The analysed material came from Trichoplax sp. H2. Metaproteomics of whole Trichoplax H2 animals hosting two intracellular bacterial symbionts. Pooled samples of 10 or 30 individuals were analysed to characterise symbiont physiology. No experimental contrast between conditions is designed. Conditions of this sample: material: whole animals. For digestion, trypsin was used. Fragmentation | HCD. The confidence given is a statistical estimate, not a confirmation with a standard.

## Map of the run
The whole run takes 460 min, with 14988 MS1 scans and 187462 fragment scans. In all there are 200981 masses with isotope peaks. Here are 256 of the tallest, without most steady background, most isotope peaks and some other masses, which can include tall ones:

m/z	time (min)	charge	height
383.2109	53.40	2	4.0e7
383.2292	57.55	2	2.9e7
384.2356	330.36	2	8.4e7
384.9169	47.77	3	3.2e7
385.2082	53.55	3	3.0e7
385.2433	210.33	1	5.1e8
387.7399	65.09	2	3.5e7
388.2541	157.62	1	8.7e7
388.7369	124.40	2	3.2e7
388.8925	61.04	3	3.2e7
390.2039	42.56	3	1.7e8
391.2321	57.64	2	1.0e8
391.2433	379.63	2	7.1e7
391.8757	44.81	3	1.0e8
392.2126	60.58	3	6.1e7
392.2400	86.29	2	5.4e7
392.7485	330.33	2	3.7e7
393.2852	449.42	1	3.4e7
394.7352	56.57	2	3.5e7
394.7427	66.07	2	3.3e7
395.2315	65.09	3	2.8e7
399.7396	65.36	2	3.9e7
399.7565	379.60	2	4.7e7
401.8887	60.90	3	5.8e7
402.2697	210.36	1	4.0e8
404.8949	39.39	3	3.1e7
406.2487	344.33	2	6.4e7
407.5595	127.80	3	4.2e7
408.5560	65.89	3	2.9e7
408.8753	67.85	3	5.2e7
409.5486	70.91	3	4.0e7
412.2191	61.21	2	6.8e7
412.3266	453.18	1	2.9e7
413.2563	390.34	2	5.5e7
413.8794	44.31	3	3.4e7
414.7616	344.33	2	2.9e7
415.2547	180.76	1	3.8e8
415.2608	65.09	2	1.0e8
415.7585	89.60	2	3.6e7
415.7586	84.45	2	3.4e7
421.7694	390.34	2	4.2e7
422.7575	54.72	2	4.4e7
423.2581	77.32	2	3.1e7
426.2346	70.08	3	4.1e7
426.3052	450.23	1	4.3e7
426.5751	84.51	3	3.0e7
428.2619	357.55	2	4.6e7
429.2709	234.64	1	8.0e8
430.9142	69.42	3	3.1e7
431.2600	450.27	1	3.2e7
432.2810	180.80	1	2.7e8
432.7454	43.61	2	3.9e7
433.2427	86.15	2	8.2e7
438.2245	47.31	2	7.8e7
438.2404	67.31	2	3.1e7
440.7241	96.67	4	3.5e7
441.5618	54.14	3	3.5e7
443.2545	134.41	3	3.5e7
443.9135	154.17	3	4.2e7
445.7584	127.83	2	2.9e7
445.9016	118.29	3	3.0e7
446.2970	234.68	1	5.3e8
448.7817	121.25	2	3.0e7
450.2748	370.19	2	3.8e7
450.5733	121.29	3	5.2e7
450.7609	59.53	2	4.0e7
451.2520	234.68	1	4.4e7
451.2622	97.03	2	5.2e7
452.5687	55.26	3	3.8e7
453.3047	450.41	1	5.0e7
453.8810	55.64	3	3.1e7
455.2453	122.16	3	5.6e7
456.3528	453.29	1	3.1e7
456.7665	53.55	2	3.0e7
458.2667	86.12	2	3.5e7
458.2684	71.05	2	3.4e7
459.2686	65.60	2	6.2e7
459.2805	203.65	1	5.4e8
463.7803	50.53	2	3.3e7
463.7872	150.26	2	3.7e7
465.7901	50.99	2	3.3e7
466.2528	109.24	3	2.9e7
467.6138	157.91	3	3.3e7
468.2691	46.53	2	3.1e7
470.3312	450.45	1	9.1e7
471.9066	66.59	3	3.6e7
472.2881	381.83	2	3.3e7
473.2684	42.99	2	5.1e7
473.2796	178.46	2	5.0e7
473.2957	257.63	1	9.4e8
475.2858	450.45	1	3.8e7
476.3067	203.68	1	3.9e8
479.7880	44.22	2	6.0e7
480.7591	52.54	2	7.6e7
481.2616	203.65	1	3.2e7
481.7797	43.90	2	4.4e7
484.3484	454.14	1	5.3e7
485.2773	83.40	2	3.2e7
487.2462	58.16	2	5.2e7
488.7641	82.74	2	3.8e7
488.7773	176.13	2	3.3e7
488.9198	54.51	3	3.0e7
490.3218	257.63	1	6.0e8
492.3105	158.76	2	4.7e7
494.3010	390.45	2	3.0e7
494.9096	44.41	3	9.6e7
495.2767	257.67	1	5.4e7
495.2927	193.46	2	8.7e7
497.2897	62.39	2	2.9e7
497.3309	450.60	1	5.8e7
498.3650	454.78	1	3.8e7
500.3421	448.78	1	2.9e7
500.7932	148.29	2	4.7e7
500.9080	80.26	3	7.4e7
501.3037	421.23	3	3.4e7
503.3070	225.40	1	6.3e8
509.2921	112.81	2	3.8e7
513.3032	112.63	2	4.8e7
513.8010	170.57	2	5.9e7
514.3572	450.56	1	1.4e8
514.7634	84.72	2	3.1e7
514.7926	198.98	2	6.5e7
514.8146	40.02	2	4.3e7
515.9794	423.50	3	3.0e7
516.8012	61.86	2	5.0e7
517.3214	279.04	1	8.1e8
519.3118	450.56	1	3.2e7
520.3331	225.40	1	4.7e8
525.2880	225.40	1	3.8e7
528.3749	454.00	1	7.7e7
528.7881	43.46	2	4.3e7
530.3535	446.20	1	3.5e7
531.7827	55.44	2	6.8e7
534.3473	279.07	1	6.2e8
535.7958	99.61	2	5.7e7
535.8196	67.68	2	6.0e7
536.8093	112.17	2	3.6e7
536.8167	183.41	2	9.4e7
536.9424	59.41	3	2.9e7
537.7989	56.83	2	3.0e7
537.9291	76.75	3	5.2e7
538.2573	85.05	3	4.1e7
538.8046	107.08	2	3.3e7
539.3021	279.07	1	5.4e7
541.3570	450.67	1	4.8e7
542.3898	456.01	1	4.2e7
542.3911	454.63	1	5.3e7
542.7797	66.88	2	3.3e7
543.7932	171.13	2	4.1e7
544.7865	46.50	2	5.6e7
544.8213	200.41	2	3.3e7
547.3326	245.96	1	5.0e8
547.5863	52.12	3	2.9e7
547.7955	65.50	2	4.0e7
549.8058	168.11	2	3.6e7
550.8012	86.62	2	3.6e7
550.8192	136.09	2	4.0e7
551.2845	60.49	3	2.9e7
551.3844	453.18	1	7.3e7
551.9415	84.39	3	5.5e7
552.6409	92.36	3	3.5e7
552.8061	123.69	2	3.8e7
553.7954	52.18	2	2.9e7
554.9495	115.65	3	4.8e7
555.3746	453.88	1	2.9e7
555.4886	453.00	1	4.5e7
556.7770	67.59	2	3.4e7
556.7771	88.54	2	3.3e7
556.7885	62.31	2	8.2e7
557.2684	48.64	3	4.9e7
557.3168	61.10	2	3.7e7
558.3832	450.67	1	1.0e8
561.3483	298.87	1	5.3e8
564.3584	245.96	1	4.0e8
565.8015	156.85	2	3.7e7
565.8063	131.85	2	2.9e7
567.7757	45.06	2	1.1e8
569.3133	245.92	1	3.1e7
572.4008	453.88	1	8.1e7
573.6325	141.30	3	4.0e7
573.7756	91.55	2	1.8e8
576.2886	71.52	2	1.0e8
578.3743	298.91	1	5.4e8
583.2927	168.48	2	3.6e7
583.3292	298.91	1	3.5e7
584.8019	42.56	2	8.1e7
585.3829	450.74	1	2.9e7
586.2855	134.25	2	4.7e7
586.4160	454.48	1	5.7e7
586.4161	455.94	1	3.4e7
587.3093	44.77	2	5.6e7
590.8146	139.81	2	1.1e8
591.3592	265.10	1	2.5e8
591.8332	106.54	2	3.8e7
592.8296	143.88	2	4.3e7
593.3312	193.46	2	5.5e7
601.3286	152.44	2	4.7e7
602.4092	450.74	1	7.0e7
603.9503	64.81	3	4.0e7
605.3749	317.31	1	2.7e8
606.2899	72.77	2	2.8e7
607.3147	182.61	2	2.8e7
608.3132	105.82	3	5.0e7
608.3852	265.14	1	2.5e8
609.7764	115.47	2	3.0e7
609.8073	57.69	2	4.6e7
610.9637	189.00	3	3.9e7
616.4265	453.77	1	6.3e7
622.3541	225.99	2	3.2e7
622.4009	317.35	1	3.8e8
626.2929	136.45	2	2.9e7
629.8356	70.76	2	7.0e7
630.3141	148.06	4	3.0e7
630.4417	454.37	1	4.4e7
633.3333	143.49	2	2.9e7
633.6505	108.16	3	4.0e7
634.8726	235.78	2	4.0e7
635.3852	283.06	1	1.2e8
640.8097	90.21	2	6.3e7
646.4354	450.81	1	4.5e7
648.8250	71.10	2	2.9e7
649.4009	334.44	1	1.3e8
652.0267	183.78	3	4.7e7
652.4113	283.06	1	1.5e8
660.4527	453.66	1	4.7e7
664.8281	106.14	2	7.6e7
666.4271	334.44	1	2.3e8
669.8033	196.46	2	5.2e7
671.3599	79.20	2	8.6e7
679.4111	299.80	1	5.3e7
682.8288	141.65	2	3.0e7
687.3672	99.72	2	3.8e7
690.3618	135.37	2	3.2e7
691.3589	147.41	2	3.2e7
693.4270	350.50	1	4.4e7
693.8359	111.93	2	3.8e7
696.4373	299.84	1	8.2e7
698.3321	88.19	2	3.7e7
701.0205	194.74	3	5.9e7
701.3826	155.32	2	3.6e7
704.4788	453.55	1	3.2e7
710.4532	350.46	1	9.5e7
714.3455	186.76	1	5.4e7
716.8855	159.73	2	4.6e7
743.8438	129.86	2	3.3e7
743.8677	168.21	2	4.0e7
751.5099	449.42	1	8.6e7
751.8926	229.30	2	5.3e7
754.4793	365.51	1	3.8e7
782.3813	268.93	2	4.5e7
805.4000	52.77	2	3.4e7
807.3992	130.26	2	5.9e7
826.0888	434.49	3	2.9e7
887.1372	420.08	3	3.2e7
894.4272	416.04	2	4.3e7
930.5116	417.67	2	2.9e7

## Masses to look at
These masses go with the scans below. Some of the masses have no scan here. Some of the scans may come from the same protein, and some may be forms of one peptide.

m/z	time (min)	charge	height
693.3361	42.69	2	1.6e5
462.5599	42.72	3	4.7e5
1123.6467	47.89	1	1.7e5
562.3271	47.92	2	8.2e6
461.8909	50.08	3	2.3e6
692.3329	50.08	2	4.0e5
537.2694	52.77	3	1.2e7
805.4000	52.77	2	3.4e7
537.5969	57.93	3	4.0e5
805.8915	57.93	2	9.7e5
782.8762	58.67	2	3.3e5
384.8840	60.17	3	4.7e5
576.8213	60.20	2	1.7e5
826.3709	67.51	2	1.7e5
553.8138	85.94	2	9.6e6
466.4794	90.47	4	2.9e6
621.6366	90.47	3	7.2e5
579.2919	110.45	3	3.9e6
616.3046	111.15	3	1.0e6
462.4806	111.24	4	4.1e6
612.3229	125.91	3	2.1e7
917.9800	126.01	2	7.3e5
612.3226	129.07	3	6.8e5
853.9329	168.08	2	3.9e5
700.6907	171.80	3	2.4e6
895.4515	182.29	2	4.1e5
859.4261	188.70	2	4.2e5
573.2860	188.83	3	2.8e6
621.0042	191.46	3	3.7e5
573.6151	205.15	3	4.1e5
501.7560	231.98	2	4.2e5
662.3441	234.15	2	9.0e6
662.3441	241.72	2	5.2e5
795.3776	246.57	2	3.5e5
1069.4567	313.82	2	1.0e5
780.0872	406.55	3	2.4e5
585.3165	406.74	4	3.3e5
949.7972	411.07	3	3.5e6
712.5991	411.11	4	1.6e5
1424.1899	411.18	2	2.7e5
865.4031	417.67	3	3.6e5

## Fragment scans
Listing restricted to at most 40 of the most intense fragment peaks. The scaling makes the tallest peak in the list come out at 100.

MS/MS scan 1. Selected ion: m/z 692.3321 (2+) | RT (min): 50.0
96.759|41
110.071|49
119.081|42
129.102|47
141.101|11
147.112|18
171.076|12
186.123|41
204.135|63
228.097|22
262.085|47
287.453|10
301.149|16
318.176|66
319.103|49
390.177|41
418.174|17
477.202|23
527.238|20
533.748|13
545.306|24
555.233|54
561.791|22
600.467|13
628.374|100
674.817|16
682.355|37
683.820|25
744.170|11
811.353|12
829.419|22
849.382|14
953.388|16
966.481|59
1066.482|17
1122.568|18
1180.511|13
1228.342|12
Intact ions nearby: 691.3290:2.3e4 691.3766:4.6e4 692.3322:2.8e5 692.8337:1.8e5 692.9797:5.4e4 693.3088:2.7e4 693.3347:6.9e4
Annotation:
* 318.176 = y3
* 204.135 = y2
* 966.481 = y8
* 555.233 = b5
* 319.103 = b3
* 110.071 = imm(H)
* 129.102 = y1-H2O
* 262.085 = b2
* 390.177 = a4
* 186.123 = y2-H2O
* 682.355 = y6
* 683.820 = prec-NH3²⁺
* 545.306 = y5
* 477.202 = b8²⁺
* 829.419 = y7
* 561.791 = y10²⁺
* 527.238 = a5
* 1122.568 = y10
* 147.112 = y1
* 418.174 = b4
* 1066.482 = b9
* 953.388 = b8
* 301.149 = y3-NH3
* 533.748 = b9²⁺
* 1180.511 = b10
Suggested sequence: TC[+57.0215]GVHFHNINGK (0.99)

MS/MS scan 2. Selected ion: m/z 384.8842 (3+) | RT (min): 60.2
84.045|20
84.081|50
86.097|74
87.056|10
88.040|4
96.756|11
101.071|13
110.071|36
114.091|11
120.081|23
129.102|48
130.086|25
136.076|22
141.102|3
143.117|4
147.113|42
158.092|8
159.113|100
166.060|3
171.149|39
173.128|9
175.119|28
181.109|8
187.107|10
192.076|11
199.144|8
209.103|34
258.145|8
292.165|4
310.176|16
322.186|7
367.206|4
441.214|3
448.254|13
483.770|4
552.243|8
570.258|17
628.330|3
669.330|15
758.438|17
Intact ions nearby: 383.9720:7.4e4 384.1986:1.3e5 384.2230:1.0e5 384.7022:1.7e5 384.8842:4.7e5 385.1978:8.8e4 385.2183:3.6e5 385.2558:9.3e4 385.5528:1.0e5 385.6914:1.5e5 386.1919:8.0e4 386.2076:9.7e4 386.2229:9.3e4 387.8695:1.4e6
Annotation:
* 159.113 = a2
* 86.097 = imm(L/I)
* 84.081 = imm(K-NH3)
* 129.102 = y1-H2O
* 147.113 = y1
* 110.071 = imm(H)
* 209.103 = AH internal
* 130.086 = y1-NH3
* 84.045 = imm(E-H2O)
* 758.438 = y6
* 448.254 = y7²⁺
* 101.071 = imm(Q)
* 187.107 = b2
* 181.109 = AH-CO internal
* 258.145 = b3
* 322.186 = AHL internal
* 483.770 = y8²⁺
* 628.330 = y5-NH3
Suggested sequence: SVAHLQELQK (0.90)

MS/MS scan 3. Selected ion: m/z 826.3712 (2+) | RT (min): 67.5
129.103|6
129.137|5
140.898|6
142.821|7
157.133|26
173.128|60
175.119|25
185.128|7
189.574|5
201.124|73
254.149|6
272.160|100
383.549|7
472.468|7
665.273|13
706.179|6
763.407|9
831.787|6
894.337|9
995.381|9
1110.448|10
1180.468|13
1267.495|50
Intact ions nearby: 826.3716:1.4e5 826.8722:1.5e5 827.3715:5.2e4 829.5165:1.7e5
Annotation:
* 272.160 = b3
* 201.124 = b2
* 173.128 = a2
* 1267.495 = y11
* 157.133 = AI-CO internal
* 175.119 = y1
* 1180.468 = y10
* 665.273 = y5
* 995.381 = y8
* 894.337 = y7
* 185.128 = AI internal
* 254.149 = b3-H2O
Suggested sequence: TVAISANTNDSC[+57.0215]QDR (0.99)

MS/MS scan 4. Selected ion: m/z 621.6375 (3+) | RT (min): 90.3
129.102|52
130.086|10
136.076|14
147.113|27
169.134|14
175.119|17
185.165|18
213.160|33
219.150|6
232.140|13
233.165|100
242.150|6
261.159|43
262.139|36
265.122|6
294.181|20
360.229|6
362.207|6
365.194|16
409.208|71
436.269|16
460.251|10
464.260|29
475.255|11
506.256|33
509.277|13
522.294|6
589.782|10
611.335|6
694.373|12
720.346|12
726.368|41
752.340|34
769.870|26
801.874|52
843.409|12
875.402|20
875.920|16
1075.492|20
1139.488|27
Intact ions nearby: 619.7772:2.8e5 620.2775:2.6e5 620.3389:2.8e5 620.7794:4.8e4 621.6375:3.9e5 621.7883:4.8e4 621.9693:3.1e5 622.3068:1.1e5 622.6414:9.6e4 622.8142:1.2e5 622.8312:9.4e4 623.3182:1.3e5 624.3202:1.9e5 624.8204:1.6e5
Annotation:
* 233.165 = a2
* 129.102 = y1-H2O
* 801.874 = y15²⁺
* 261.159 = b2
* 752.340 = y14²⁺
* 1139.488 = y10
* 147.113 = y1
* 769.870 = y15-CH4SO²⁺
* 875.402 = y16²⁺
* 1075.492 = y10-CH4SO
* 365.194 = GGLH internal
* 509.277 = y4
* 843.409 = y16-CH4SO²⁺
* 720.346 = y14-CH4SO²⁺
* 130.086 = y1-NH3
* 360.229 = b3
Suggested sequence: IFVGGLHPDTDSDSM[+15.9949]KK (0.90)

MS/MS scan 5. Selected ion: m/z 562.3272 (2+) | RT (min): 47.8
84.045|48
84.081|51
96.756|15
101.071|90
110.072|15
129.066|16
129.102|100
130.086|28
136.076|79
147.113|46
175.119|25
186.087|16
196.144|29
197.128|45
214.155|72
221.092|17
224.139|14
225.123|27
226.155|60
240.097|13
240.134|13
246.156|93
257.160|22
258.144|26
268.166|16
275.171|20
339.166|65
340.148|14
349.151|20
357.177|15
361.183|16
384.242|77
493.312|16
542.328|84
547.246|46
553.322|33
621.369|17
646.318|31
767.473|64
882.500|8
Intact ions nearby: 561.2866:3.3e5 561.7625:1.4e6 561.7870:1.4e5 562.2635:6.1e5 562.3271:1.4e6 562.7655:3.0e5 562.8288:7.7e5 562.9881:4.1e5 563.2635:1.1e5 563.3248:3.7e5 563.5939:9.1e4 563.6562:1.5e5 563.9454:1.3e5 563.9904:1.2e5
Annotation:
* 129.102 = y1-H2O
* 101.071 = a1
* 542.328 = y5
* 384.242 = y7²⁺
* 214.155 = a2
* 339.166 = b3-H2O
* 767.473 = y7
* 226.155 = PK internal
* 84.081 = imm(K-NH3)
* 84.045 = imm(Q-NH3)
* 147.113 = y1
* 553.322 = prec-H2O²⁺
* 130.086 = y1-NH3
* 225.123 = b2-NH3
* 258.144 = y2-NH3
* 257.160 = y2-H2O
* 275.171 = y2
* 621.369 = PKPAVQ internal
* 268.166 = PAV internal
* 493.312 = PKPAV internal
* 357.177 = b3
* 224.139 = b2-H2O
* 340.148 = b3-NH3
* 882.500 = y8
Suggested sequence: QIDPKPAVQK (0.99)
Probably mixed in: YGQQVADDAR (2+), giving y1 175.119, b2 221.092, y2 246.156, b3 349.151, y3 361.183, y5 547.246, y6 646.318

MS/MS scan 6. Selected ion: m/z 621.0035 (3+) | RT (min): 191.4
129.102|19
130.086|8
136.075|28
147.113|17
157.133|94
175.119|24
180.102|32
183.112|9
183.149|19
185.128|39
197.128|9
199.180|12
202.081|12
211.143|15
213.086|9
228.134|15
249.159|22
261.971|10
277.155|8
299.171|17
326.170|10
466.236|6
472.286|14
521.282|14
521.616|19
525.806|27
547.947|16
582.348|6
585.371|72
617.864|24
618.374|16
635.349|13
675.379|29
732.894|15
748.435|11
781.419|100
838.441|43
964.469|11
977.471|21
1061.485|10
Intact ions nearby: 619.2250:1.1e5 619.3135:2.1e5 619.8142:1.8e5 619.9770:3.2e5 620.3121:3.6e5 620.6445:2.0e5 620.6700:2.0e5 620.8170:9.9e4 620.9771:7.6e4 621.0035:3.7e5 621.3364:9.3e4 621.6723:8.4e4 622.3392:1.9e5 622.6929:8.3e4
Annotation:
* 781.419 = y14²⁺
* 157.133 = a2
* 585.371 = y5
* 838.441 = y15²⁺
* 185.128 = b2
* 675.379 = y12²⁺
* 525.806 = y9²⁺
* 175.119 = y1
* 617.864 = y11²⁺
* 521.616 = y14³⁺ isotope
* 183.149 = LP-CO internal
* 299.171 = b3
* 228.134 = LN internal
* 211.143 = LP internal
* 732.894 = y13²⁺
* 521.282 = y14³⁺
* 197.128 = PV internal
* 213.086 = PD internal
* 582.348 = y10²⁺
Suggested sequence: ALNPDDALPRPDPVITR at M+1 (0.99)

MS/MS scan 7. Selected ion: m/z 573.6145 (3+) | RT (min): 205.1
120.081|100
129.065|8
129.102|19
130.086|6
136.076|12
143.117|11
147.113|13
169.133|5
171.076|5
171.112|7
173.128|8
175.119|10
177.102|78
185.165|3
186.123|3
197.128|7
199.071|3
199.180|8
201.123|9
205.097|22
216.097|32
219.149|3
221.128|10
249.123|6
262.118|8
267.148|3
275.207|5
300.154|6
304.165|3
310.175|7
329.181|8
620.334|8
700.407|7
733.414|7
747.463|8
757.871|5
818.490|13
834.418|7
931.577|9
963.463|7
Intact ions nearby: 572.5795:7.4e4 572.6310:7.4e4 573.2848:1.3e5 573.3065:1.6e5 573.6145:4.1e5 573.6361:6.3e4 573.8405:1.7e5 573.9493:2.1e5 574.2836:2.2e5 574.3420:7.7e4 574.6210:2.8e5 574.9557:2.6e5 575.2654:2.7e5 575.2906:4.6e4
Annotation:
* 120.081 = imm(F)
* 177.102 = a2
* 205.097 = b2
* 129.102 = y1-H2O
* 147.113 = y1
* 221.128 = TF-CO internal
* 201.123 = VT internal
* 173.128 = VT-CO internal
* 262.118 = b3
* 834.418 = y7
* 963.463 = y8
* 249.123 = TF internal
* 130.086 = y1-NH3
* 275.207 = y2
* 757.871 = y13²⁺
* 304.165 = GFV internal
Suggested sequence: GFGFVTFEN[+0.9840]DETVKK (0.80)

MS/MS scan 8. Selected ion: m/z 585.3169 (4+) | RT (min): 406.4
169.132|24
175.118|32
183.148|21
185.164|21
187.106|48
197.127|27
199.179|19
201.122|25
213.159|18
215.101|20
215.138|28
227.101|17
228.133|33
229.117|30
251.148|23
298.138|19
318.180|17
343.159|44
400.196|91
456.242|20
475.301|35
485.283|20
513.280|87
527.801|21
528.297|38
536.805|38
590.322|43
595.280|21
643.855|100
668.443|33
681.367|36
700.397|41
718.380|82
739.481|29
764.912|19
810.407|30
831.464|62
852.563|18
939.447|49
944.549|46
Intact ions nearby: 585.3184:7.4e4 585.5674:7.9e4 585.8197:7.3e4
Annotation:
* 643.855 = y11²⁺
* 400.196 = b3
* 513.280 = b4
* 718.380 = y6
* 831.464 = y7
* 939.447 = b8
* 187.106 = DV-CO internal
* 944.549 = y8
* 343.159 = DVQ internal
* 590.322 = y5
* 700.397 = y12²⁺
* 536.805 = y9²⁺
* 528.297 = y9-NH3²⁺
* 681.367 = b6
* 475.301 = y4
* 228.133 = VQ internal
* 810.407 = b7
* 229.117 = ID internal
* 201.122 = ID-CO internal
* 251.148 = HL internal
* 527.801 = y9-H2O²⁺
* 215.101 = DV internal
* 456.242 = IDVQ internal
* 485.283 = a4
* 298.138 = PAE internal
* 764.912 = y13²⁺
Suggested sequence: YVHLPAEEIDVQLLQDATRK (0.99)

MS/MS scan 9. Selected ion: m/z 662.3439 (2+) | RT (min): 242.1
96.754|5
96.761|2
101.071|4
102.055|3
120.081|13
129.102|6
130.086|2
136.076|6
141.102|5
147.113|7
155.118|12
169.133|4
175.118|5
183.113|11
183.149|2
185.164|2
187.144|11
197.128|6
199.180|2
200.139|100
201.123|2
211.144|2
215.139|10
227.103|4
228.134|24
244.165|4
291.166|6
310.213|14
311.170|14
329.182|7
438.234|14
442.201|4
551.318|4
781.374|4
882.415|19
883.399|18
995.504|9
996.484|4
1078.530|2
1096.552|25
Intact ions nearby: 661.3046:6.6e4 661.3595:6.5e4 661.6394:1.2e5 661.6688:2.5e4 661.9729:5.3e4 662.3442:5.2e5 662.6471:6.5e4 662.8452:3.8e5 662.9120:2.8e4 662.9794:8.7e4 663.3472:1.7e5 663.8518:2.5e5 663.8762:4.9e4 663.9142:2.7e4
Annotation:
* 200.139 = a2
* 1096.552 = y10
* 228.134 = b2
* 311.170 = b3-H2O
* 120.081 = imm(F)
* 183.113 = TV-H2O internal
* 995.504 = y9
* 329.182 = b3
* 147.113 = y1
* 129.102 = y1-H2O
* 551.318 = y5
* 130.086 = y1-NH3
* 201.123 = TV internal
Suggested sequence: LNTKNSDFGTVK (0.90)

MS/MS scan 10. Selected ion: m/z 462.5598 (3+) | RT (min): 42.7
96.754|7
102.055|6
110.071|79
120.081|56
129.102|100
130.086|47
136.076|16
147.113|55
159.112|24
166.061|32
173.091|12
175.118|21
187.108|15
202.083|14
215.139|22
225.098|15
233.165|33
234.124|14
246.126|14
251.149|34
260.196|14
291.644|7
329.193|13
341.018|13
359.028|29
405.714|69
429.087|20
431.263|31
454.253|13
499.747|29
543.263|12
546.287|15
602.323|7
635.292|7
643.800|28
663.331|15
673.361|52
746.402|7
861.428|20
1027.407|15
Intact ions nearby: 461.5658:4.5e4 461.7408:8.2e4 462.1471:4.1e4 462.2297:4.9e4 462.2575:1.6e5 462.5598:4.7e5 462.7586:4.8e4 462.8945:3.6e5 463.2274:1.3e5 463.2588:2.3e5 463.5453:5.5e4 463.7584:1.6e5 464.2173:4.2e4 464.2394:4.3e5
Annotation:
* 129.102 = y1-H2O
* 110.071 = imm(H)
* 147.113 = y1
* 130.086 = y1-NH3
* 431.263 = y4
* 499.747 = y9²⁺
* 643.800 = y12²⁺
* 159.112 = a2
* 861.428 = y8
* 546.287 = y5
* 187.108 = b2
* 260.196 = y2
* 543.263 = y10²⁺
* 746.402 = y7
* 635.292 = y12-NH3²⁺
Suggested sequence: VSNSHDTVDGNIK (0.99)

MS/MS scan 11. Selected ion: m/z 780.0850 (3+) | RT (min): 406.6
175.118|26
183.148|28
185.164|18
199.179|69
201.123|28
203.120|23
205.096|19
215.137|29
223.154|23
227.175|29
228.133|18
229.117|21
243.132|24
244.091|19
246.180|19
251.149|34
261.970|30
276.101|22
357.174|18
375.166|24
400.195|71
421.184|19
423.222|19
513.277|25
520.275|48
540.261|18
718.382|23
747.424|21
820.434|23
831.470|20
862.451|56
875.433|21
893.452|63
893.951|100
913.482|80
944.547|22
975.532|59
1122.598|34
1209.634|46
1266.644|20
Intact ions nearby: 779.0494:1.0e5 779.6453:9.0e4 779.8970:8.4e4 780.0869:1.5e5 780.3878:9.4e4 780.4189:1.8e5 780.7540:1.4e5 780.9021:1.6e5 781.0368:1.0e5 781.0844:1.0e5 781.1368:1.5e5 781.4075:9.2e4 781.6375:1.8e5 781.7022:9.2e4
The same neutral mass as scan 8, in a different charge state and at about the same time. Shared peaks include scan 8's b3, b4, y6, y7 and y8.
Annotation:
* 913.482 = y16²⁺
* 400.195 = b3
* 513.277 = b4
* 820.434 = y14-H2O²⁺
* 718.382 = y6
* 944.547 = y8
* 831.470 = y7
* 1266.644 = b11
* 540.261 = PAEEI internal
* 357.174 = LQD internal
Suggested sequence: YVHLPAEEIDVQLLQDATRK (0.90)

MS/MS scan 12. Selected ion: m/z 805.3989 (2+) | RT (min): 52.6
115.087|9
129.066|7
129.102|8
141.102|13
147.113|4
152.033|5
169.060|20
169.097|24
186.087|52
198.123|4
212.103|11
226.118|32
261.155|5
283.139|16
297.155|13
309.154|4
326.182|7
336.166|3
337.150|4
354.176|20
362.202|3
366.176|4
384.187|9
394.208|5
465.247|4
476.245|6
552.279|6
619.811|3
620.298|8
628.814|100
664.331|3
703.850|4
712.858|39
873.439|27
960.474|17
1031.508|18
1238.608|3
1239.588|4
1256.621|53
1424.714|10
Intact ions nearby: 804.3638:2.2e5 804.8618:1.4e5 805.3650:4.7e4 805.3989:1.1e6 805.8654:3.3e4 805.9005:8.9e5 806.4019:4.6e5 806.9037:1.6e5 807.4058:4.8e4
Annotation:
* 628.814 = y12²⁺
* 1256.621 = y12
* 186.087 = b2
* 712.858 = y14²⁺
* 226.118 = QP internal
* 873.439 = y8
* 169.097 = PA internal
* 354.176 = b4
* 169.060 = b2-NH3
* 1031.508 = y10
* 960.474 = y9
* 283.139 = b3
* 141.102 = PA-CO internal
* 297.155 = QPA internal
* 1424.714 = y14
* 384.187 = PQAS internal
* 129.102 = y1-H2O
* 620.298 = y12-NH3²⁺
* 326.182 = a4
* 476.245 = y4
* 552.279 = PAPQAS internal
* 261.155 = y2
* 394.208 = QPAP internal
* 147.113 = y1
* 1239.588 = y12-NH3
* 337.150 = b4-NH3
* 465.247 = PAPQA internal
* 198.123 = QP-CO internal
* 703.850 = y14-H2O²⁺
* 619.811 = y12-H2O²⁺
* 362.202 = y3
* 664.331 = y13²⁺
* 1238.608 = y12-H2O
* 336.166 = b4-H2O
Suggested sequence: GQPAPQASPSNVNTNK (0.99)

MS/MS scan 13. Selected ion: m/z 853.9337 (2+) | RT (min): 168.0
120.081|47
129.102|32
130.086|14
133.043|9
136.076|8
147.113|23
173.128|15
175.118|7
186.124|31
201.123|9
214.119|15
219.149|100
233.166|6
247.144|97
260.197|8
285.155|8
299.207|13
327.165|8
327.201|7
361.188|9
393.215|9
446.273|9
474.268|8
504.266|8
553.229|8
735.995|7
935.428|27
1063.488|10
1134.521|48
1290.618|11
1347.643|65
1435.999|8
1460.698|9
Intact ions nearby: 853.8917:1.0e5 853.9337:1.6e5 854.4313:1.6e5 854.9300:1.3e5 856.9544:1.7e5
Annotation:
* 219.149 = a2
* 247.144 = b2
* 1347.643 = y13
* 1134.521 = y10
* 120.081 = imm(F)
* 129.102 = y1-H2O
* 935.428 = y8
* 147.113 = y1
* 214.119 = GGV internal
* 130.086 = y1-NH3
* 1290.618 = y12
* 1063.488 = y9
* 446.273 = a5
* 285.155 = GGVA internal
* 474.268 = b5
* 504.266 = y4
* 260.197 = y2
* 327.201 = IGGV internal
Suggested sequence: VFIGGVAQNTSEDEIK (0.99)

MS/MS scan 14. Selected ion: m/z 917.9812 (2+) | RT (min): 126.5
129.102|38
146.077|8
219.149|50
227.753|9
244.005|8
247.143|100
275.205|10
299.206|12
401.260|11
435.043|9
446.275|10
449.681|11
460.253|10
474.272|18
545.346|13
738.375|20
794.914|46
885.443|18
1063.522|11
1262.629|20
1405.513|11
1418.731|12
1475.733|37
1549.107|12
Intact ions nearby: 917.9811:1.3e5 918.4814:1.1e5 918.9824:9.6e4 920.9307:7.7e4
Compared with scan 13, this peptide measures about 128.09 Da heavier. Shared peaks include scan 13's b2 and b5. Shifted by that mass: scan 13's y1 to 275.205 (y2 here), y8 to 1063.522 (y9 here), y10 to 1262.629 (y11 here), y12 to 1418.731 (y13 here), y13 to 1475.733 (y14 here).
Annotation:
* 247.143 = b2
* 219.149 = a2
* 794.914 = y15²⁺
* 129.102 = y1-H2O
* 1475.733 = y14
* 1262.629 = y11
* 738.375 = y14²⁺
* 474.272 = b5
* 1418.731 = y13
* 1063.522 = y9
* 446.275 = a5
* 275.205 = y2
Suggested sequence: VFIGGVAQNTSEDEIKK (0.90)

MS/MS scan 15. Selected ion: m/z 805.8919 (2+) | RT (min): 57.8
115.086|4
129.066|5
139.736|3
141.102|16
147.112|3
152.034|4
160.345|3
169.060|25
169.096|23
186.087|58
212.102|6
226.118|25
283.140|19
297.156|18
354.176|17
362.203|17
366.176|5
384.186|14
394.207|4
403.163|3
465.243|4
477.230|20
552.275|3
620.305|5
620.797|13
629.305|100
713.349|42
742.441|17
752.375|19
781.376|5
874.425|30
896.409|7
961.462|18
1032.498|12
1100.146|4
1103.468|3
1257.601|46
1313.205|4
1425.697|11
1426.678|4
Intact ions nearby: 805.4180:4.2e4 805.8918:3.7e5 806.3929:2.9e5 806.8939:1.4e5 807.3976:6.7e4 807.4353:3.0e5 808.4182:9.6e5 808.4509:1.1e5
Against scan 12, this peptide measures about 0.99 Da heavier. The peaks in common include scan 12's b2, b3, b4, y1 and y3. Shifted by that mass: scan 12's y4 to 477.230, y8 to 874.425, y9 to 961.462, y10 to 1032.498, y12 to 1257.601.
Annotation:
* 629.305 = y12²⁺
* 186.087 = b2
* 1257.601 = y12
* 713.349 = y14²⁺
* 874.425 = y8
* 226.118 = QP internal
* 169.060 = b2-NH3
* 169.096 = PA internal
* 477.230 = y4
* 283.140 = b3
* 297.156 = QPA internal
* 961.462 = y9
* 362.203 = y3
* 354.176 = b4
* 141.102 = PA-CO internal
* 384.186 = PQAS internal
* 620.797 = y12-NH3²⁺
* 1032.498 = y10
* 1425.697 = y14
* 620.305 = y12-H2O²⁺
* 465.243 = PAPQA internal
* 394.207 = QPAP internal
* 552.275 = PAPQAS internal
* 147.112 = y1
Suggested sequence: GQPAPQASPSNVN[+0.9840]TNK (0.95)

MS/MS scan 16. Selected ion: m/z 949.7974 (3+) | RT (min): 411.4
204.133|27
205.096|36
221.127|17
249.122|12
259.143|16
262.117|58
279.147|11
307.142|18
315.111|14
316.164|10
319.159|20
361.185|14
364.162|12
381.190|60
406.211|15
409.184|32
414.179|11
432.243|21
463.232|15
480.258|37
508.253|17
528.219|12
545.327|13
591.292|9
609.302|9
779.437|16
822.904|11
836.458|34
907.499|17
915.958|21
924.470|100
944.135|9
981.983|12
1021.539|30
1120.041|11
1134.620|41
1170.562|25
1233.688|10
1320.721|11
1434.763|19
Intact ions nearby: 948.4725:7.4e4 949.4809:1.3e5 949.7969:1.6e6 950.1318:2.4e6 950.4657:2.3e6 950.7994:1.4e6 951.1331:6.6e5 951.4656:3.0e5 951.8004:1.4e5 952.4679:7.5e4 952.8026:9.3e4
Annotation:
* 924.470 = y18²⁺
* 381.190 = a4
* 262.117 = b3
* 1134.620 = y11
* 480.258 = a5
* 205.096 = b2
* 836.458 = y8
* 409.184 = b4
* 1021.539 = y10
* 204.133 = y2
* 1170.562 = y22²⁺
* 915.958 = y18-NH3²⁺
* 432.243 = y4
* 319.159 = y3
* 1434.763 = y14
* 508.253 = b5
* 221.127 = TF-CO internal
* 907.499 = y9
* 779.437 = y7
* 315.111 = PGC[+57.0215] internal
* 545.327 = y5
* 528.219 = PGC[+57.0215]VN internal
* 249.122 = TF internal
* 981.983 = y19²⁺
* 414.179 = PGC[+57.0215]V internal
* 1120.041 = y21²⁺
* 1320.721 = y13
* 1233.688 = y12
* 609.302 = b6
* 591.292 = b6-H2O
Suggested sequence: GFGFVTFEDPGC[+57.0215]VNSVLNAGPHLLDGK (0.99)

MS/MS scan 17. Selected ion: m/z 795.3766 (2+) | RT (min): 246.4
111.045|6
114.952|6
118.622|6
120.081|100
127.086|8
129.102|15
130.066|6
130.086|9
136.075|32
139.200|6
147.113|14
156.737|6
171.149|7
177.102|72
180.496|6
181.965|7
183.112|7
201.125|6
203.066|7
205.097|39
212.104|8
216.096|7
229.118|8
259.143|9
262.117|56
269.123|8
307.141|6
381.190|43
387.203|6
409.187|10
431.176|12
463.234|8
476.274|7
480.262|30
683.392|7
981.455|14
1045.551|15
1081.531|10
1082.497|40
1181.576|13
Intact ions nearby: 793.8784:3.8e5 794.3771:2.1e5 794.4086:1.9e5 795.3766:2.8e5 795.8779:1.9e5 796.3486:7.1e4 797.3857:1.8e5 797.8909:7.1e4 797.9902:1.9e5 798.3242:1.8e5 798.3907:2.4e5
Annotation:
* 120.081 = imm(F)
* 177.102 = a2
* 262.117 = b3
* 381.190 = a4
* 1082.497 = y9
* 205.097 = b2
* 129.102 = y1-H2O
* 981.455 = y8
* 147.113 = y1
* 1181.576 = y10
* 409.187 = b4
* 130.086 = y1-NH3
* 183.112 = VT-H2O internal
* 476.274 = y4
* 201.125 = VT internal
Suggested sequence: GFGFVTFENDETVK (0.99)

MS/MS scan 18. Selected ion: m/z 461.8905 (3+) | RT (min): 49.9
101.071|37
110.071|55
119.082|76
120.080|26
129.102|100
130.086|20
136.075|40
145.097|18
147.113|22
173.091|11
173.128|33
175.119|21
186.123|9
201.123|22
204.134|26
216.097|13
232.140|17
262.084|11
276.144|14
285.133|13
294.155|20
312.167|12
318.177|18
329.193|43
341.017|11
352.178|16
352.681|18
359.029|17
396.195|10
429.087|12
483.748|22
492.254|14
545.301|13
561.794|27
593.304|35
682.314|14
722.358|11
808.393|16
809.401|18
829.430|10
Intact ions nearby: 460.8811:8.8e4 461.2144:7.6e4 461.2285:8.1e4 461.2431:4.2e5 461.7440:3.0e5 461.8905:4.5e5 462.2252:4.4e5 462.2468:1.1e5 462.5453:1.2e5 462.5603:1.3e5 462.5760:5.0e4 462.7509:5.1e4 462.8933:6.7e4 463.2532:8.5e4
The same neutral mass as scan 1, in a different charge state and at about the same time. The peaks in common include scan 1's b2, y1, y2, y3, y5, y7 and y10²⁺.
Annotation:
* 129.102 = y1-H2O
* 110.071 = imm(H)
* 561.794 = y10²⁺
* 204.134 = y2
* 120.080 = imm(F)
* 147.113 = y1
* 483.748 = y8²⁺
* 294.155 = GVH internal
* 130.086 = y1-NH3
* 318.177 = y3
* 545.301 = y5
* 262.084 = b2
* 829.430 = y7
* 186.123 = y2-H2O
Suggested sequence: TC[+57.0215]GVHFHNINGK (0.99)
Probably mixed in: ISQTYPGR (2+), giving y1 175.119, b2 201.123, y2 232.140, y3 329.193, y4 492.254, y5 593.304, y7 808.393

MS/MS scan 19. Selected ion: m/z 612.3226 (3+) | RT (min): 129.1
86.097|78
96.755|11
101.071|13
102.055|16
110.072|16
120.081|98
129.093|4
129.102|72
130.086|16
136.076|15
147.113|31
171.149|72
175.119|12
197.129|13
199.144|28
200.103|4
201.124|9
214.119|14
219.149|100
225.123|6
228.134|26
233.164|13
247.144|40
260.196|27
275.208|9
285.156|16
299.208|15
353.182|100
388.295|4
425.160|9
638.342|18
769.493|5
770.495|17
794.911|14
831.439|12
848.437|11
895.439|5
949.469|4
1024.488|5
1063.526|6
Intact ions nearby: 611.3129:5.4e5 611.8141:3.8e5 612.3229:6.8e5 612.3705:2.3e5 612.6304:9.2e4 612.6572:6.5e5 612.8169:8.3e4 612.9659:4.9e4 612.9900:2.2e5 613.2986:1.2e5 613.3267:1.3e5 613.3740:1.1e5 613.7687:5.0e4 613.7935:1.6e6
The same neutral mass as scan 14, at another charge, but 3 min later. Shared peaks include scan 14's b2, y2, y9 and y15²⁺.
Annotation:
* 219.149 = a2
* 120.081 = imm(F)
* 86.097 = imm(L/I)
* 129.102 = y1-H2O
* 247.144 = b2
* 147.113 = y1
* 228.134 = IGG internal
* 130.086 = y1-NH3
* 285.156 = GGVA internal
* 102.055 = imm(E)
* 794.911 = y15²⁺
* 214.119 = GGV internal
* 101.071 = imm(Q)
* 848.437 = y7
* 275.208 = y2
* 1063.526 = y9
* 388.295 = y3
* 200.103 = AQ internal
Suggested sequence: VFIGGVAQNTSEDEIKK (0.90)

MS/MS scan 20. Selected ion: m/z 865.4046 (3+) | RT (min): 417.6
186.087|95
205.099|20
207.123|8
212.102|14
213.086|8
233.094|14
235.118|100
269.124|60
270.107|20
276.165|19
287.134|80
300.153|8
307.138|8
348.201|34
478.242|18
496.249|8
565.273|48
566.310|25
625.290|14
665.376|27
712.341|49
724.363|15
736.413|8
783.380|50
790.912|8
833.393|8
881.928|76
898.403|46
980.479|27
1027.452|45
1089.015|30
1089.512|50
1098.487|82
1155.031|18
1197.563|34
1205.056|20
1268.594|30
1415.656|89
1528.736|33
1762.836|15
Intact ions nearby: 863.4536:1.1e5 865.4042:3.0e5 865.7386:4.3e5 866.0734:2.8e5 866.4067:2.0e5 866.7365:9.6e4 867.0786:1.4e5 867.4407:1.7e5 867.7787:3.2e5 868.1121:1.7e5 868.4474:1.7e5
Annotation:
* 235.118 = PH internal
* 186.087 = b2
* 1415.656 = y13
* 1098.487 = y10
* 287.134 = b3
* 881.928 = y16²⁺
* 269.124 = b3-H2O
* 783.380 = y7
* 1089.512 = y20²⁺ isotope
* 712.341 = y6
* 565.273 = y5
* 898.403 = y8
* 1027.452 = y9
* 348.201 = PHI internal
* 1197.563 = y11
* 1528.736 = y14
* 1089.015 = y20²⁺
* 1268.594 = y12
* 665.376 = PHIFAV internal
* 566.310 = PHIFA internal
* 270.107 = b3-NH3
* 1205.056 = y22²⁺
* 205.099 = TM-CO internal
* 276.165 = y2
* 478.242 = y4
* 1762.836 = y16
* 233.094 = TM internal
* 300.153 = GEL internal
* 213.086 = DP internal
* 207.123 = PH-CO internal
Suggested sequence: GQTMGELDPHIFAVAEDAFSAMTR (0.99)

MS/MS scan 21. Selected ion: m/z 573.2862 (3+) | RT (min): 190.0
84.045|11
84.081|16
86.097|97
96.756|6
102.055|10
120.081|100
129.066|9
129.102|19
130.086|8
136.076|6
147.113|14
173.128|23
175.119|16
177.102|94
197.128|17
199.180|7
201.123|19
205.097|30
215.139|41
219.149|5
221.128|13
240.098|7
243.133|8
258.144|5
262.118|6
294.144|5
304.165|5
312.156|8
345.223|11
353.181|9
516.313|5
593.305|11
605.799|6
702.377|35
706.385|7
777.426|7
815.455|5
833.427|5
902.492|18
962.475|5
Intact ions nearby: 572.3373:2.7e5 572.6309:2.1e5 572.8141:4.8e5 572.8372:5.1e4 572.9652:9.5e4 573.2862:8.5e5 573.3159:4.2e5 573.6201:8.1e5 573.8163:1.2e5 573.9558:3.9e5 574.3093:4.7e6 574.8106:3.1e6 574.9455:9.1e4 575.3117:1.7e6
Compared with scan 17, the neutral mass is about 128.10 Da heavier. Recurring here: scan 17's b2, b3 and y1.
Annotation:
* 120.081 = imm(F)
* 177.102 = a2
* 205.097 = b2
* 173.128 = VT-CO internal
* 201.123 = VT internal
* 129.102 = y1-H2O
* 84.081 = imm(K-NH3)
* 147.113 = y1
* 84.045 = imm(E-H2O)
* 102.055 = imm(E)
* 130.086 = y1-NH3
* 262.118 = b3
* 605.799 = y10²⁺
* 833.427 = y7
* 962.475 = y8
* 304.165 = GFV internal
Suggested sequence: GFGFVTFENDETVKK (0.90)
Probably mixed in: EISLGEELVR (2+), giving y1 175.119, b2 243.133, y4 516.313, y6 702.377, y7 815.455, y8 902.492

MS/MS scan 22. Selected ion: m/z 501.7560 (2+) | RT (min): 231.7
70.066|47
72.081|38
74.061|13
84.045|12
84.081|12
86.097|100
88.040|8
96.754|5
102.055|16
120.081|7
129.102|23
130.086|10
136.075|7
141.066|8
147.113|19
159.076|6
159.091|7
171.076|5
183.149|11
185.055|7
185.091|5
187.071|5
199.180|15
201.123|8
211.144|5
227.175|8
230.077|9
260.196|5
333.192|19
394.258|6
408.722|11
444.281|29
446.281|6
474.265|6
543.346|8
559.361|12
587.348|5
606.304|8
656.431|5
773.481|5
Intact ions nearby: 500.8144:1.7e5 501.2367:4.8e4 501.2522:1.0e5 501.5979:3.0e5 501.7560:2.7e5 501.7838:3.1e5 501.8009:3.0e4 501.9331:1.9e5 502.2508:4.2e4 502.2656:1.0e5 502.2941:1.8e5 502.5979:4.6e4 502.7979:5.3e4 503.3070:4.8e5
Annotation:
* 86.097 = imm(L/I)
* 70.066 = imm(P)
* 129.102 = y1-H2O
* 147.113 = y1
* 333.192 = y2
* 84.081 = imm(K-NH3)
* 408.722 = y6²⁺
* 183.149 = PL-CO internal
* 130.086 = y1-NH3
* 88.040 = imm(D)
* 606.304 = y4
* 201.123 = LS internal
* 159.091 = imm(W)
* 159.076 = a2
* 211.144 = PL internal
* 187.071 = b2
Suggested sequence: ADPLSWWK (0.95)

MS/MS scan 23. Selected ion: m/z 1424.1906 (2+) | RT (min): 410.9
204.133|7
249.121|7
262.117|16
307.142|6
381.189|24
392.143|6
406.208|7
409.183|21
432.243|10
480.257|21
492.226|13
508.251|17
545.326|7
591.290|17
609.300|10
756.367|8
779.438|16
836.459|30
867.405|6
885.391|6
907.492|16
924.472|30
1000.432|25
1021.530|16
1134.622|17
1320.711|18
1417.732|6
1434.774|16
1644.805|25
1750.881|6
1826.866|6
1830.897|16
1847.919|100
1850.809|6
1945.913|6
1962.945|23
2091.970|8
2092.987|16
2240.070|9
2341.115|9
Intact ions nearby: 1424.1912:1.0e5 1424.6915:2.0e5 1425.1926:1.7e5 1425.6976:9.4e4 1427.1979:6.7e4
Same neutral mass as scan 16, at another charge. Recurring here: that scan's y7, y8, y9, y10, y11, y13, y14 and y18²⁺.
Annotation:
* 1847.919 = y18
* 836.459 = y8
* 924.472 = y18²⁺
* 1000.432 = b9
* 381.189 = a4
* 1962.945 = y19
* 480.257 = a5
* 409.183 = b4
* 1320.711 = y13
* 508.251 = b5
* 1134.622 = y11
* 591.290 = b6-H2O
* 1830.897 = y18-NH3
* 1434.774 = y14
* 262.117 = b3
* 1021.530 = y10
* 2092.987 = y20 isotope
* 779.438 = y7
* 907.492 = y9
* 609.300 = b6
* 432.243 = y4
* 2091.970 = y20
* 756.367 = b7
* 249.121 = TF internal
* 545.326 = y5
* 204.133 = y2
* 1417.732 = y14-NH3
* 867.405 = b8-H2O
* 392.143 = FED internal
* 1750.881 = y17
* 1945.913 = y19-NH3
Suggested sequence: GFGFVTFEDPGC[+57.0215]VNSVLNAGPHLLDGK (0.99)

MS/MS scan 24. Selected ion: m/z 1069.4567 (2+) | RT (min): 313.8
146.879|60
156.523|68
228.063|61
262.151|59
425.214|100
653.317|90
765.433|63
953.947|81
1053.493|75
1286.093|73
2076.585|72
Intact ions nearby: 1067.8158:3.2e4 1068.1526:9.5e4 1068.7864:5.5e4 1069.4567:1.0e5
Annotation:
* 262.151 = y2
Suggested sequence: C[+57.0215]GGTQYRNYSIM[+15.9949]GDQESR (0.50)

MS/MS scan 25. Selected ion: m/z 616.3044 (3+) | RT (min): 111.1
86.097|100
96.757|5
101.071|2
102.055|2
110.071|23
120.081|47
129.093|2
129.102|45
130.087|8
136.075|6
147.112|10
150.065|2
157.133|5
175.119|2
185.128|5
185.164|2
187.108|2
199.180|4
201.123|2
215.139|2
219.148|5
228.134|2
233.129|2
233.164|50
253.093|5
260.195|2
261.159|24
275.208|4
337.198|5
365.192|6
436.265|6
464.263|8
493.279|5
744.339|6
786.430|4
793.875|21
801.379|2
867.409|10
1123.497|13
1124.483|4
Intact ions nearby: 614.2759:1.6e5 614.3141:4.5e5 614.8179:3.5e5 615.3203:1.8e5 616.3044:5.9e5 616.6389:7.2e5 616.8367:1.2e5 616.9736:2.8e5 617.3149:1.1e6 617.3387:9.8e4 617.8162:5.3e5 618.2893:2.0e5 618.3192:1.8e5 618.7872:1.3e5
Against scan 4, this peptide measures about 16.00 Da lighter. The peaks in common include that scan's b2 and y1. Moved by the same mass, divided by the ion's charge: scan 4's y4 to 493.279, y10 to 1123.497, y14²⁺ to 744.339, y15²⁺ to 793.875, y16²⁺ to 867.409.
Annotation:
* 86.097 = imm(L/I)
* 233.164 = a2
* 120.081 = imm(F)
* 129.102 = y1-H2O
* 261.159 = b2
* 110.071 = imm(H)
* 793.875 = y15²⁺
* 1123.497 = y10
* 867.409 = y16²⁺
* 147.112 = y1
* 130.087 = y1-NH3
* 365.192 = GGLH internal
* 744.339 = y14²⁺
* 493.279 = y4
* 275.208 = y2
* 228.134 = GGL internal
Suggested sequence: IFVGGLHPDTDSDSMKK (0.90)

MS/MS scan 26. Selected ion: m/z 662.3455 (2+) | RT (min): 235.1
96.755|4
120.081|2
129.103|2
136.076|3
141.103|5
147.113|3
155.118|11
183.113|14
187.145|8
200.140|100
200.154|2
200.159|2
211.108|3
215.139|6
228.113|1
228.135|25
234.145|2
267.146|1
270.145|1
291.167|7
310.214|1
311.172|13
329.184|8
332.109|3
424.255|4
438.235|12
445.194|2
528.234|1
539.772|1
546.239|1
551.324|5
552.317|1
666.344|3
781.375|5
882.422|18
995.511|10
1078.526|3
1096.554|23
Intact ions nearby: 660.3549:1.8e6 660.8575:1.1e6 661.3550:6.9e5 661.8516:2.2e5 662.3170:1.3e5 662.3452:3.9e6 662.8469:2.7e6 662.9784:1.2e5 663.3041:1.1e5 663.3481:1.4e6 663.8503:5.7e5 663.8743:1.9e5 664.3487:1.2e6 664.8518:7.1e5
Same precursor as scan 9, but 7 min earlier. Shared peaks include scan 9's b2, b3, y1, y5, y9 and y10.
Annotation:
* 200.140 = a2
* 228.135 = b2
* 1096.554 = y10
* 311.172 = b3-H2O
* 995.511 = y9
* 329.184 = b3
* 551.324 = y5
* 666.344 = y6
* 211.108 = b2-NH3
* 147.113 = y1
* 1078.526 = b10
* 129.103 = y1-H2O
* 120.081 = imm(F)
* 539.772 = b10²⁺
Suggested sequence: LNTKNSDFGTVK (0.90)

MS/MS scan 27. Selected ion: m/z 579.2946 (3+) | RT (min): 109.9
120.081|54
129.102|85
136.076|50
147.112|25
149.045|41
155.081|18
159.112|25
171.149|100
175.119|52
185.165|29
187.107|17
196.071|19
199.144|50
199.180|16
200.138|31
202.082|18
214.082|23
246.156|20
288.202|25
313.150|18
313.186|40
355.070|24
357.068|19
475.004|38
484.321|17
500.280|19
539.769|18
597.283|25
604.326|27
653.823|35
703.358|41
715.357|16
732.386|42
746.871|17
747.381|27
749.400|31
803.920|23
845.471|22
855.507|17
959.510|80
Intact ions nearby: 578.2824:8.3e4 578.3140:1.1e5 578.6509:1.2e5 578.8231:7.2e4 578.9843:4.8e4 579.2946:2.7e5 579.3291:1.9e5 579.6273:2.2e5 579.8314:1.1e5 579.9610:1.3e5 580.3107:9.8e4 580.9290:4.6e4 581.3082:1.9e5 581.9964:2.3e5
Annotation:
* 120.081 = imm(F)
* 175.119 = y1
* 703.358 = y12²⁺
* 653.823 = y11²⁺
* 749.400 = y6
* 597.283 = y10²⁺
* 214.082 = b3-H2O
* 539.769 = y9²⁺
* 313.150 = b4-H2O
Suggested sequence: GSSVVIDNTNPDKFSR (0.90)

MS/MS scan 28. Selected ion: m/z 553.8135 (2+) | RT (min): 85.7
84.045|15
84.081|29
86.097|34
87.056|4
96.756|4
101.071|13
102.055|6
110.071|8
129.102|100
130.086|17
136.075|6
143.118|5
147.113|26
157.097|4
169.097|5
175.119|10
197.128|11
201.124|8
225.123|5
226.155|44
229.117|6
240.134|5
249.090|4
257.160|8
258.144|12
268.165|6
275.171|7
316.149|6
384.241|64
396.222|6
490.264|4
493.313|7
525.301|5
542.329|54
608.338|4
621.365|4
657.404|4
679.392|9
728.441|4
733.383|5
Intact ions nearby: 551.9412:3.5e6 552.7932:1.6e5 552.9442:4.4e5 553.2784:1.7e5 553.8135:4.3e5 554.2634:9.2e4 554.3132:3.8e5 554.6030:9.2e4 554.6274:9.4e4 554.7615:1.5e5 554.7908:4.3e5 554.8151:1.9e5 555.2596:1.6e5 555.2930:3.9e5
Relative to scan 5, this peptide measures about 17.03 Da lighter. Recurring here: scan 5's y1, y2, y5 and y7²⁺.
Annotation:
* 129.102 = y1-H2O
* 384.241 = y7²⁺
* 542.329 = y5
* 226.155 = PK internal
* 86.097 = imm(L/I)
* 84.081 = imm(K-NH3)
* 147.113 = y1
* 130.086 = y1-NH3
* 84.045 = a1
* 101.071 = imm(Q)
* 258.144 = y2-NH3
* 197.128 = a2
* 201.124 = ID-CO internal
* 257.160 = y2-H2O
* 275.171 = y2
* 493.313 = PKPAV internal
* 229.117 = ID internal
* 396.222 = PAVQ internal
* 268.165 = PAV internal
* 225.123 = b2
* 169.097 = PA internal
* 525.301 = y5-NH3
* 733.383 = b7
Suggested sequence: [-17.0265]-QIDPKPAVQK (0.99)

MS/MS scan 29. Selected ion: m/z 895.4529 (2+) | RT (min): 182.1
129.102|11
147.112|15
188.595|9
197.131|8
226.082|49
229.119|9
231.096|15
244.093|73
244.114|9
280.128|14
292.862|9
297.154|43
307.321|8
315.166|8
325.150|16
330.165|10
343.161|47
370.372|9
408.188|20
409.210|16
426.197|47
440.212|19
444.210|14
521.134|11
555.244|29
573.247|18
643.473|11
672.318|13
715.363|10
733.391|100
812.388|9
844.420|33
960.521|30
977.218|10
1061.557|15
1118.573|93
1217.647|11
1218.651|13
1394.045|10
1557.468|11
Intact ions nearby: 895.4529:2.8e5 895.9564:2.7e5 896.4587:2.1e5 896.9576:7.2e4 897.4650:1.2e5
Annotation:
* 733.391 = y6
* 1118.573 = y10
* 244.093 = b2
* 226.082 = b2-H2O
* 426.197 = b4-H2O
* 343.161 = b3
* 844.420 = y7-NH3
* 960.521 = y8
* 555.244 = b5-H2O
* 440.212 = PVQD internal
* 573.247 = b5
* 325.150 = b3-H2O
* 409.210 = y3
* 231.096 = TE internal
* 1061.557 = y9
* 147.112 = y1
* 444.210 = b4
* 672.318 = b6
* 1218.651 = y11 isotope
* 1217.647 = y11
* 129.102 = y1-H2O
* 330.165 = VTE internal
* 715.363 = y13-H2O²⁺
* 229.119 = EV internal
* 812.388 = b8-H2O
* 315.166 = a3
Suggested sequence: ENVTEVGTVQPVQDFK (0.99)

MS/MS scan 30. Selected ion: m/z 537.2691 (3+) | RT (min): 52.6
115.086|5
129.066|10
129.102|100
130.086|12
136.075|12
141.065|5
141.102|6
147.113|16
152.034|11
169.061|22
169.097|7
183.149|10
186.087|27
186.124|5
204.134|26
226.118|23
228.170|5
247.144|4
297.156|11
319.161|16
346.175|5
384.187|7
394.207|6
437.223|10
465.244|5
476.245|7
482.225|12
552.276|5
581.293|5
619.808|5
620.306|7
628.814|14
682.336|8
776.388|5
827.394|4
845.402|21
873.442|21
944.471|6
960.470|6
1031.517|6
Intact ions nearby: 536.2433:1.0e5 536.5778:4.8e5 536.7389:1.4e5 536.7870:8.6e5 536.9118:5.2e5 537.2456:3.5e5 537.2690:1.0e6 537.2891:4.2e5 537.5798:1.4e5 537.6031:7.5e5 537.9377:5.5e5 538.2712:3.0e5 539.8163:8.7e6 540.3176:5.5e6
The same neutral mass as scan 12, at another charge and at about the same time. The peaks in common include scan 12's b2, y1, y4, y8, y9, y10 and y12²⁺.
Annotation:
* 129.102 = y1-H2O
* 186.087 = b2
* 169.061 = b2-NH3
* 873.442 = y8
* 147.113 = y1
* 628.814 = y12²⁺
* 130.086 = y1-NH3
* 297.156 = QPA internal
* 437.223 = y8²⁺
* 476.245 = y4
* 620.306 = y12-NH3²⁺
* 384.187 = PQAS internal
* 1031.517 = y10
* 960.470 = y9
* 394.207 = QPAP internal
* 552.276 = PAPQAS internal
* 776.388 = y7
* 619.808 = y12-H2O²⁺
* 465.244 = PAPQA internal
Suggested sequence: GQPAPQASPSNVNTNK (0.99)

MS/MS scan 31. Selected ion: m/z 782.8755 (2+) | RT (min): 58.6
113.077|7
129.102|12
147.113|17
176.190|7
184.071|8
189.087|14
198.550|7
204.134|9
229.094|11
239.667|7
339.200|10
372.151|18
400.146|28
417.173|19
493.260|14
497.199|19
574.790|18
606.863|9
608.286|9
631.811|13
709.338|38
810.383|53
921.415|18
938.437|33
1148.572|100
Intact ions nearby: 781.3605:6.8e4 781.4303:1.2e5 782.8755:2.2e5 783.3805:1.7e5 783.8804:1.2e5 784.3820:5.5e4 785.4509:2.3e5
Annotation:
* 1148.572 = y11
* 810.383 = y8
* 709.338 = y7
* 938.437 = y9
* 400.146 = b4-NH3
* 417.173 = b4
* 497.199 = b5-NH3
* 921.415 = y9-NH3
* 574.790 = y11²⁺
* 147.113 = y1
* 493.260 = y5
* 189.087 = b2
* 631.811 = y12²⁺
* 129.102 = y1-H2O
* 229.094 = NN internal
* 339.200 = PIQ internal
* 608.286 = y6
Suggested sequence: TSNNPIQTTDSTASK (0.99)

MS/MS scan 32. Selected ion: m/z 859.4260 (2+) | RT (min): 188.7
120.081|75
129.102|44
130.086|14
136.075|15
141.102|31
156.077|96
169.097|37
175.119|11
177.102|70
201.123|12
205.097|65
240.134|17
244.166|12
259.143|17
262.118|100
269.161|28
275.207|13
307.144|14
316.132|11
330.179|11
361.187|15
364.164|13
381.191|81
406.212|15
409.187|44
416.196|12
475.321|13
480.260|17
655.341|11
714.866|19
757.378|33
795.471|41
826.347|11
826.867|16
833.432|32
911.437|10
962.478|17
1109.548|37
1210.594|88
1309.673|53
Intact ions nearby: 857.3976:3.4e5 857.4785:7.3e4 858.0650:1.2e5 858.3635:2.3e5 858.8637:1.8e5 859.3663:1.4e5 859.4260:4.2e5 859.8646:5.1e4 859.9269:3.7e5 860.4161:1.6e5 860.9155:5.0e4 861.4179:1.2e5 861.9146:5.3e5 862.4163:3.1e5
The same neutral mass as scan 21, at another charge. Shared peaks include that scan's b2, b3, y7 and y8.
Annotation:
* 262.118 = b3
* 1210.594 = y10
* 381.191 = a4
* 120.081 = imm(F)
* 177.102 = a2
* 205.097 = b2
* 1309.673 = y11
* 129.102 = y1-H2O
* 409.187 = b4
* 1109.548 = y9
* 757.378 = y13²⁺
* 833.432 = y7
* 962.478 = y8
* 130.086 = y1-NH3
* 275.207 = y2
* 475.321 = y4
* 201.123 = VT internal
* 655.341 = y11²⁺
Suggested sequence: GFGFVTFENDETVKK (0.99)

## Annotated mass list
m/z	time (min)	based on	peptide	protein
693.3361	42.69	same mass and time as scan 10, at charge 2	VSNSHDTVDGNIK	Myosin motor domain-containing protein (B3RU37)
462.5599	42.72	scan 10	VSNSHDTVDGNIK	Myosin motor domain-containing protein (B3RU37)
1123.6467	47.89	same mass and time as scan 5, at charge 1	QIDPKPAVQK	RRM domain-containing protein (B3RRB5)
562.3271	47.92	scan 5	QIDPKPAVQK	RRM domain-containing protein (B3RRB5)
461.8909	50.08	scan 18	TC[+57.0215]GVHFHNINGK	RRM domain-containing protein (B3RRB5)
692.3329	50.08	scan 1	TC[+57.0215]GVHFHNINGK	RRM domain-containing protein (B3RRB5)
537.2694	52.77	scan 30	GQPAPQASPSNVNTNK	RRM domain-containing protein (B3RRB5)
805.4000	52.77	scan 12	GQPAPQASPSNVNTNK	RRM domain-containing protein (B3RRB5)
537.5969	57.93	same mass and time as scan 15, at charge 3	GQPAPQASPSNVN[+0.9840]TNK	RRM domain-containing protein (B3RRB5)
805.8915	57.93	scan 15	GQPAPQASPSNVN[+0.9840]TNK	RRM domain-containing protein (B3RRB5)
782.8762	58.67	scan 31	TSNNPIQTTDSTASK	Death domain-containing protein (B3S921)
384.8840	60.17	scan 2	SVAHLQELQK	Myosin motor domain-containing protein (B3RU37)
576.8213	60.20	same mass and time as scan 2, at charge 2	SVAHLQELQK	Myosin motor domain-containing protein (B3RU37)
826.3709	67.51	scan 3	TVAISANTNDSC[+57.0215]QDR	Death domain-containing protein (B3S921)
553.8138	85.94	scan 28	[-17.0265]-QIDPKPAVQK	RRM domain-containing protein (B3RRB5)
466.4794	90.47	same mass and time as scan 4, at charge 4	IFVGGLHPDTDSDSM[+15.9949]KK	RRM domain-containing protein (B3RRB5)
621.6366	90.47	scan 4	IFVGGLHPDTDSDSM[+15.9949]KK	RRM domain-containing protein (B3RRB5)
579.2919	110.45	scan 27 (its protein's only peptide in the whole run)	GSSVVIDNTNPDKFSR	PNK FHA domain-containing protein (B3S6Q9) (rests on one peptide)
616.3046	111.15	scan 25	IFVGGLHPDTDSDSMKK	RRM domain-containing protein (B3RRB5)
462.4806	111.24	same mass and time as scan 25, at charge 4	IFVGGLHPDTDSDSMKK	RRM domain-containing protein (B3RRB5)
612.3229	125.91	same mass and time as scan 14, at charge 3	VFIGGVAQNTSEDEIKK	RRM domain-containing protein (B3RRB5)
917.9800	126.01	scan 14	VFIGGVAQNTSEDEIKK	RRM domain-containing protein (B3RRB5)
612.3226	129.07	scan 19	VFIGGVAQNTSEDEIKK	RRM domain-containing protein (B3RRB5)
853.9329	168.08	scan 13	VFIGGVAQNTSEDEIK	RRM domain-containing protein (B3RRB5)
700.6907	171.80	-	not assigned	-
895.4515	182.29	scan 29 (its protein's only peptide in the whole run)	ENVTEVGTVQPVQDFK	X-ray repair cross-complementing protein 5 (B3S9Y9) (rests on one peptide)
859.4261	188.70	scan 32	GFGFVTFENDETVKK	RRM domain-containing protein (B3RRB5)
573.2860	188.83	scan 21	GFGFVTFENDETVKK	RRM domain-containing protein (B3RRB5)
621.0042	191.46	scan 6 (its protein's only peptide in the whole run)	ALNPDDALPRPDPVITR at M+1	X-ray repair cross-complementing protein 5 (B3S9Y9) (rests on one peptide)
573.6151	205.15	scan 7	GFGFVTFEN[+0.9840]DETVKK (uncertain)	RRM domain-containing protein (B3RRB5), if the peptide is right
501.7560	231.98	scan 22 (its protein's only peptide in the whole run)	ADPLSWWK	Thioredoxin domain-containing protein (B3SC99) (rests on one peptide)
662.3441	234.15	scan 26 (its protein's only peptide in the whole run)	LNTKNSDFGTVK	DUF3719 domain-containing protein (B3S629) (rests on one peptide)
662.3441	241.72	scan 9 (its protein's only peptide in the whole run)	LNTKNSDFGTVK	DUF3719 domain-containing protein (B3S629) (rests on one peptide)
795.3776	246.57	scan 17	GFGFVTFENDETVK	RRM domain-containing protein (B3RRB5)
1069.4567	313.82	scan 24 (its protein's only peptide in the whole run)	C[+57.0215]GGTQYRNYSIM[+15.9949]GDQESR (uncertain)	Uncharacterized protein (B3S2M7), if the peptide is right (rests on one peptide)
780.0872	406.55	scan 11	YVHLPAEEIDVQLLQDATRK	U6 snRNA-associated Sm-like protein LSm2 (B3RNH8)
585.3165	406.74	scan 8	YVHLPAEEIDVQLLQDATRK	U6 snRNA-associated Sm-like protein LSm2 (B3RNH8)
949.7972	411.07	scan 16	GFGFVTFEDPGC[+57.0215]VNSVLNAGPHLLDGK	RRM domain-containing protein (B3RRB5)
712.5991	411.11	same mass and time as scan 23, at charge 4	GFGFVTFEDPGC[+57.0215]VNSVLNAGPHLLDGK	RRM domain-containing protein (B3RRB5)
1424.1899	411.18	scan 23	GFGFVTFEDPGC[+57.0215]VNSVLNAGPHLLDGK	RRM domain-containing protein (B3RRB5)
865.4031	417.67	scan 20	GQTMGELDPHIFAVAEDAFSAMTR	Myosin motor domain-containing protein (B3RU37)

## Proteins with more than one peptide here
- Scans 1, 4, 5, 12, 13, 14, 15, 16, 17, 18, 19, 21, 23, 25, 28, 30 and 32: 9 peptides of RRM domain-containing protein (TRIADDRAFT_54175, B3RRB5, Trichoplax adhaerens). These scans cover residues 10-26, 50-119 and 143-169 of its 310 residues. Scan 7 may belong here too.
- Scans 2, 10 and 20: 3 peptides of Myosin motor domain-containing protein (TRIADDRAFT_24346, B3RU37, Trichoplax adhaerens). These scans cover residues 118-141, 902-911 and 1388-1400 of its 1784 residues.
- Scans 3 and 31: 2 peptides of Death domain-containing protein (TRIADDRAFT_60669, B3S921, Trichoplax adhaerens). These scans cover residues 122-136 and 249-263 of its 400 residues.
- Scans 6 and 29: 2 peptides of X-ray repair cross-complementing protein 5 (TRIADDRAFT_61074, B3S9Y9, Trichoplax adhaerens). These scans cover residues 487-503 and 582-597 of its 784 residues.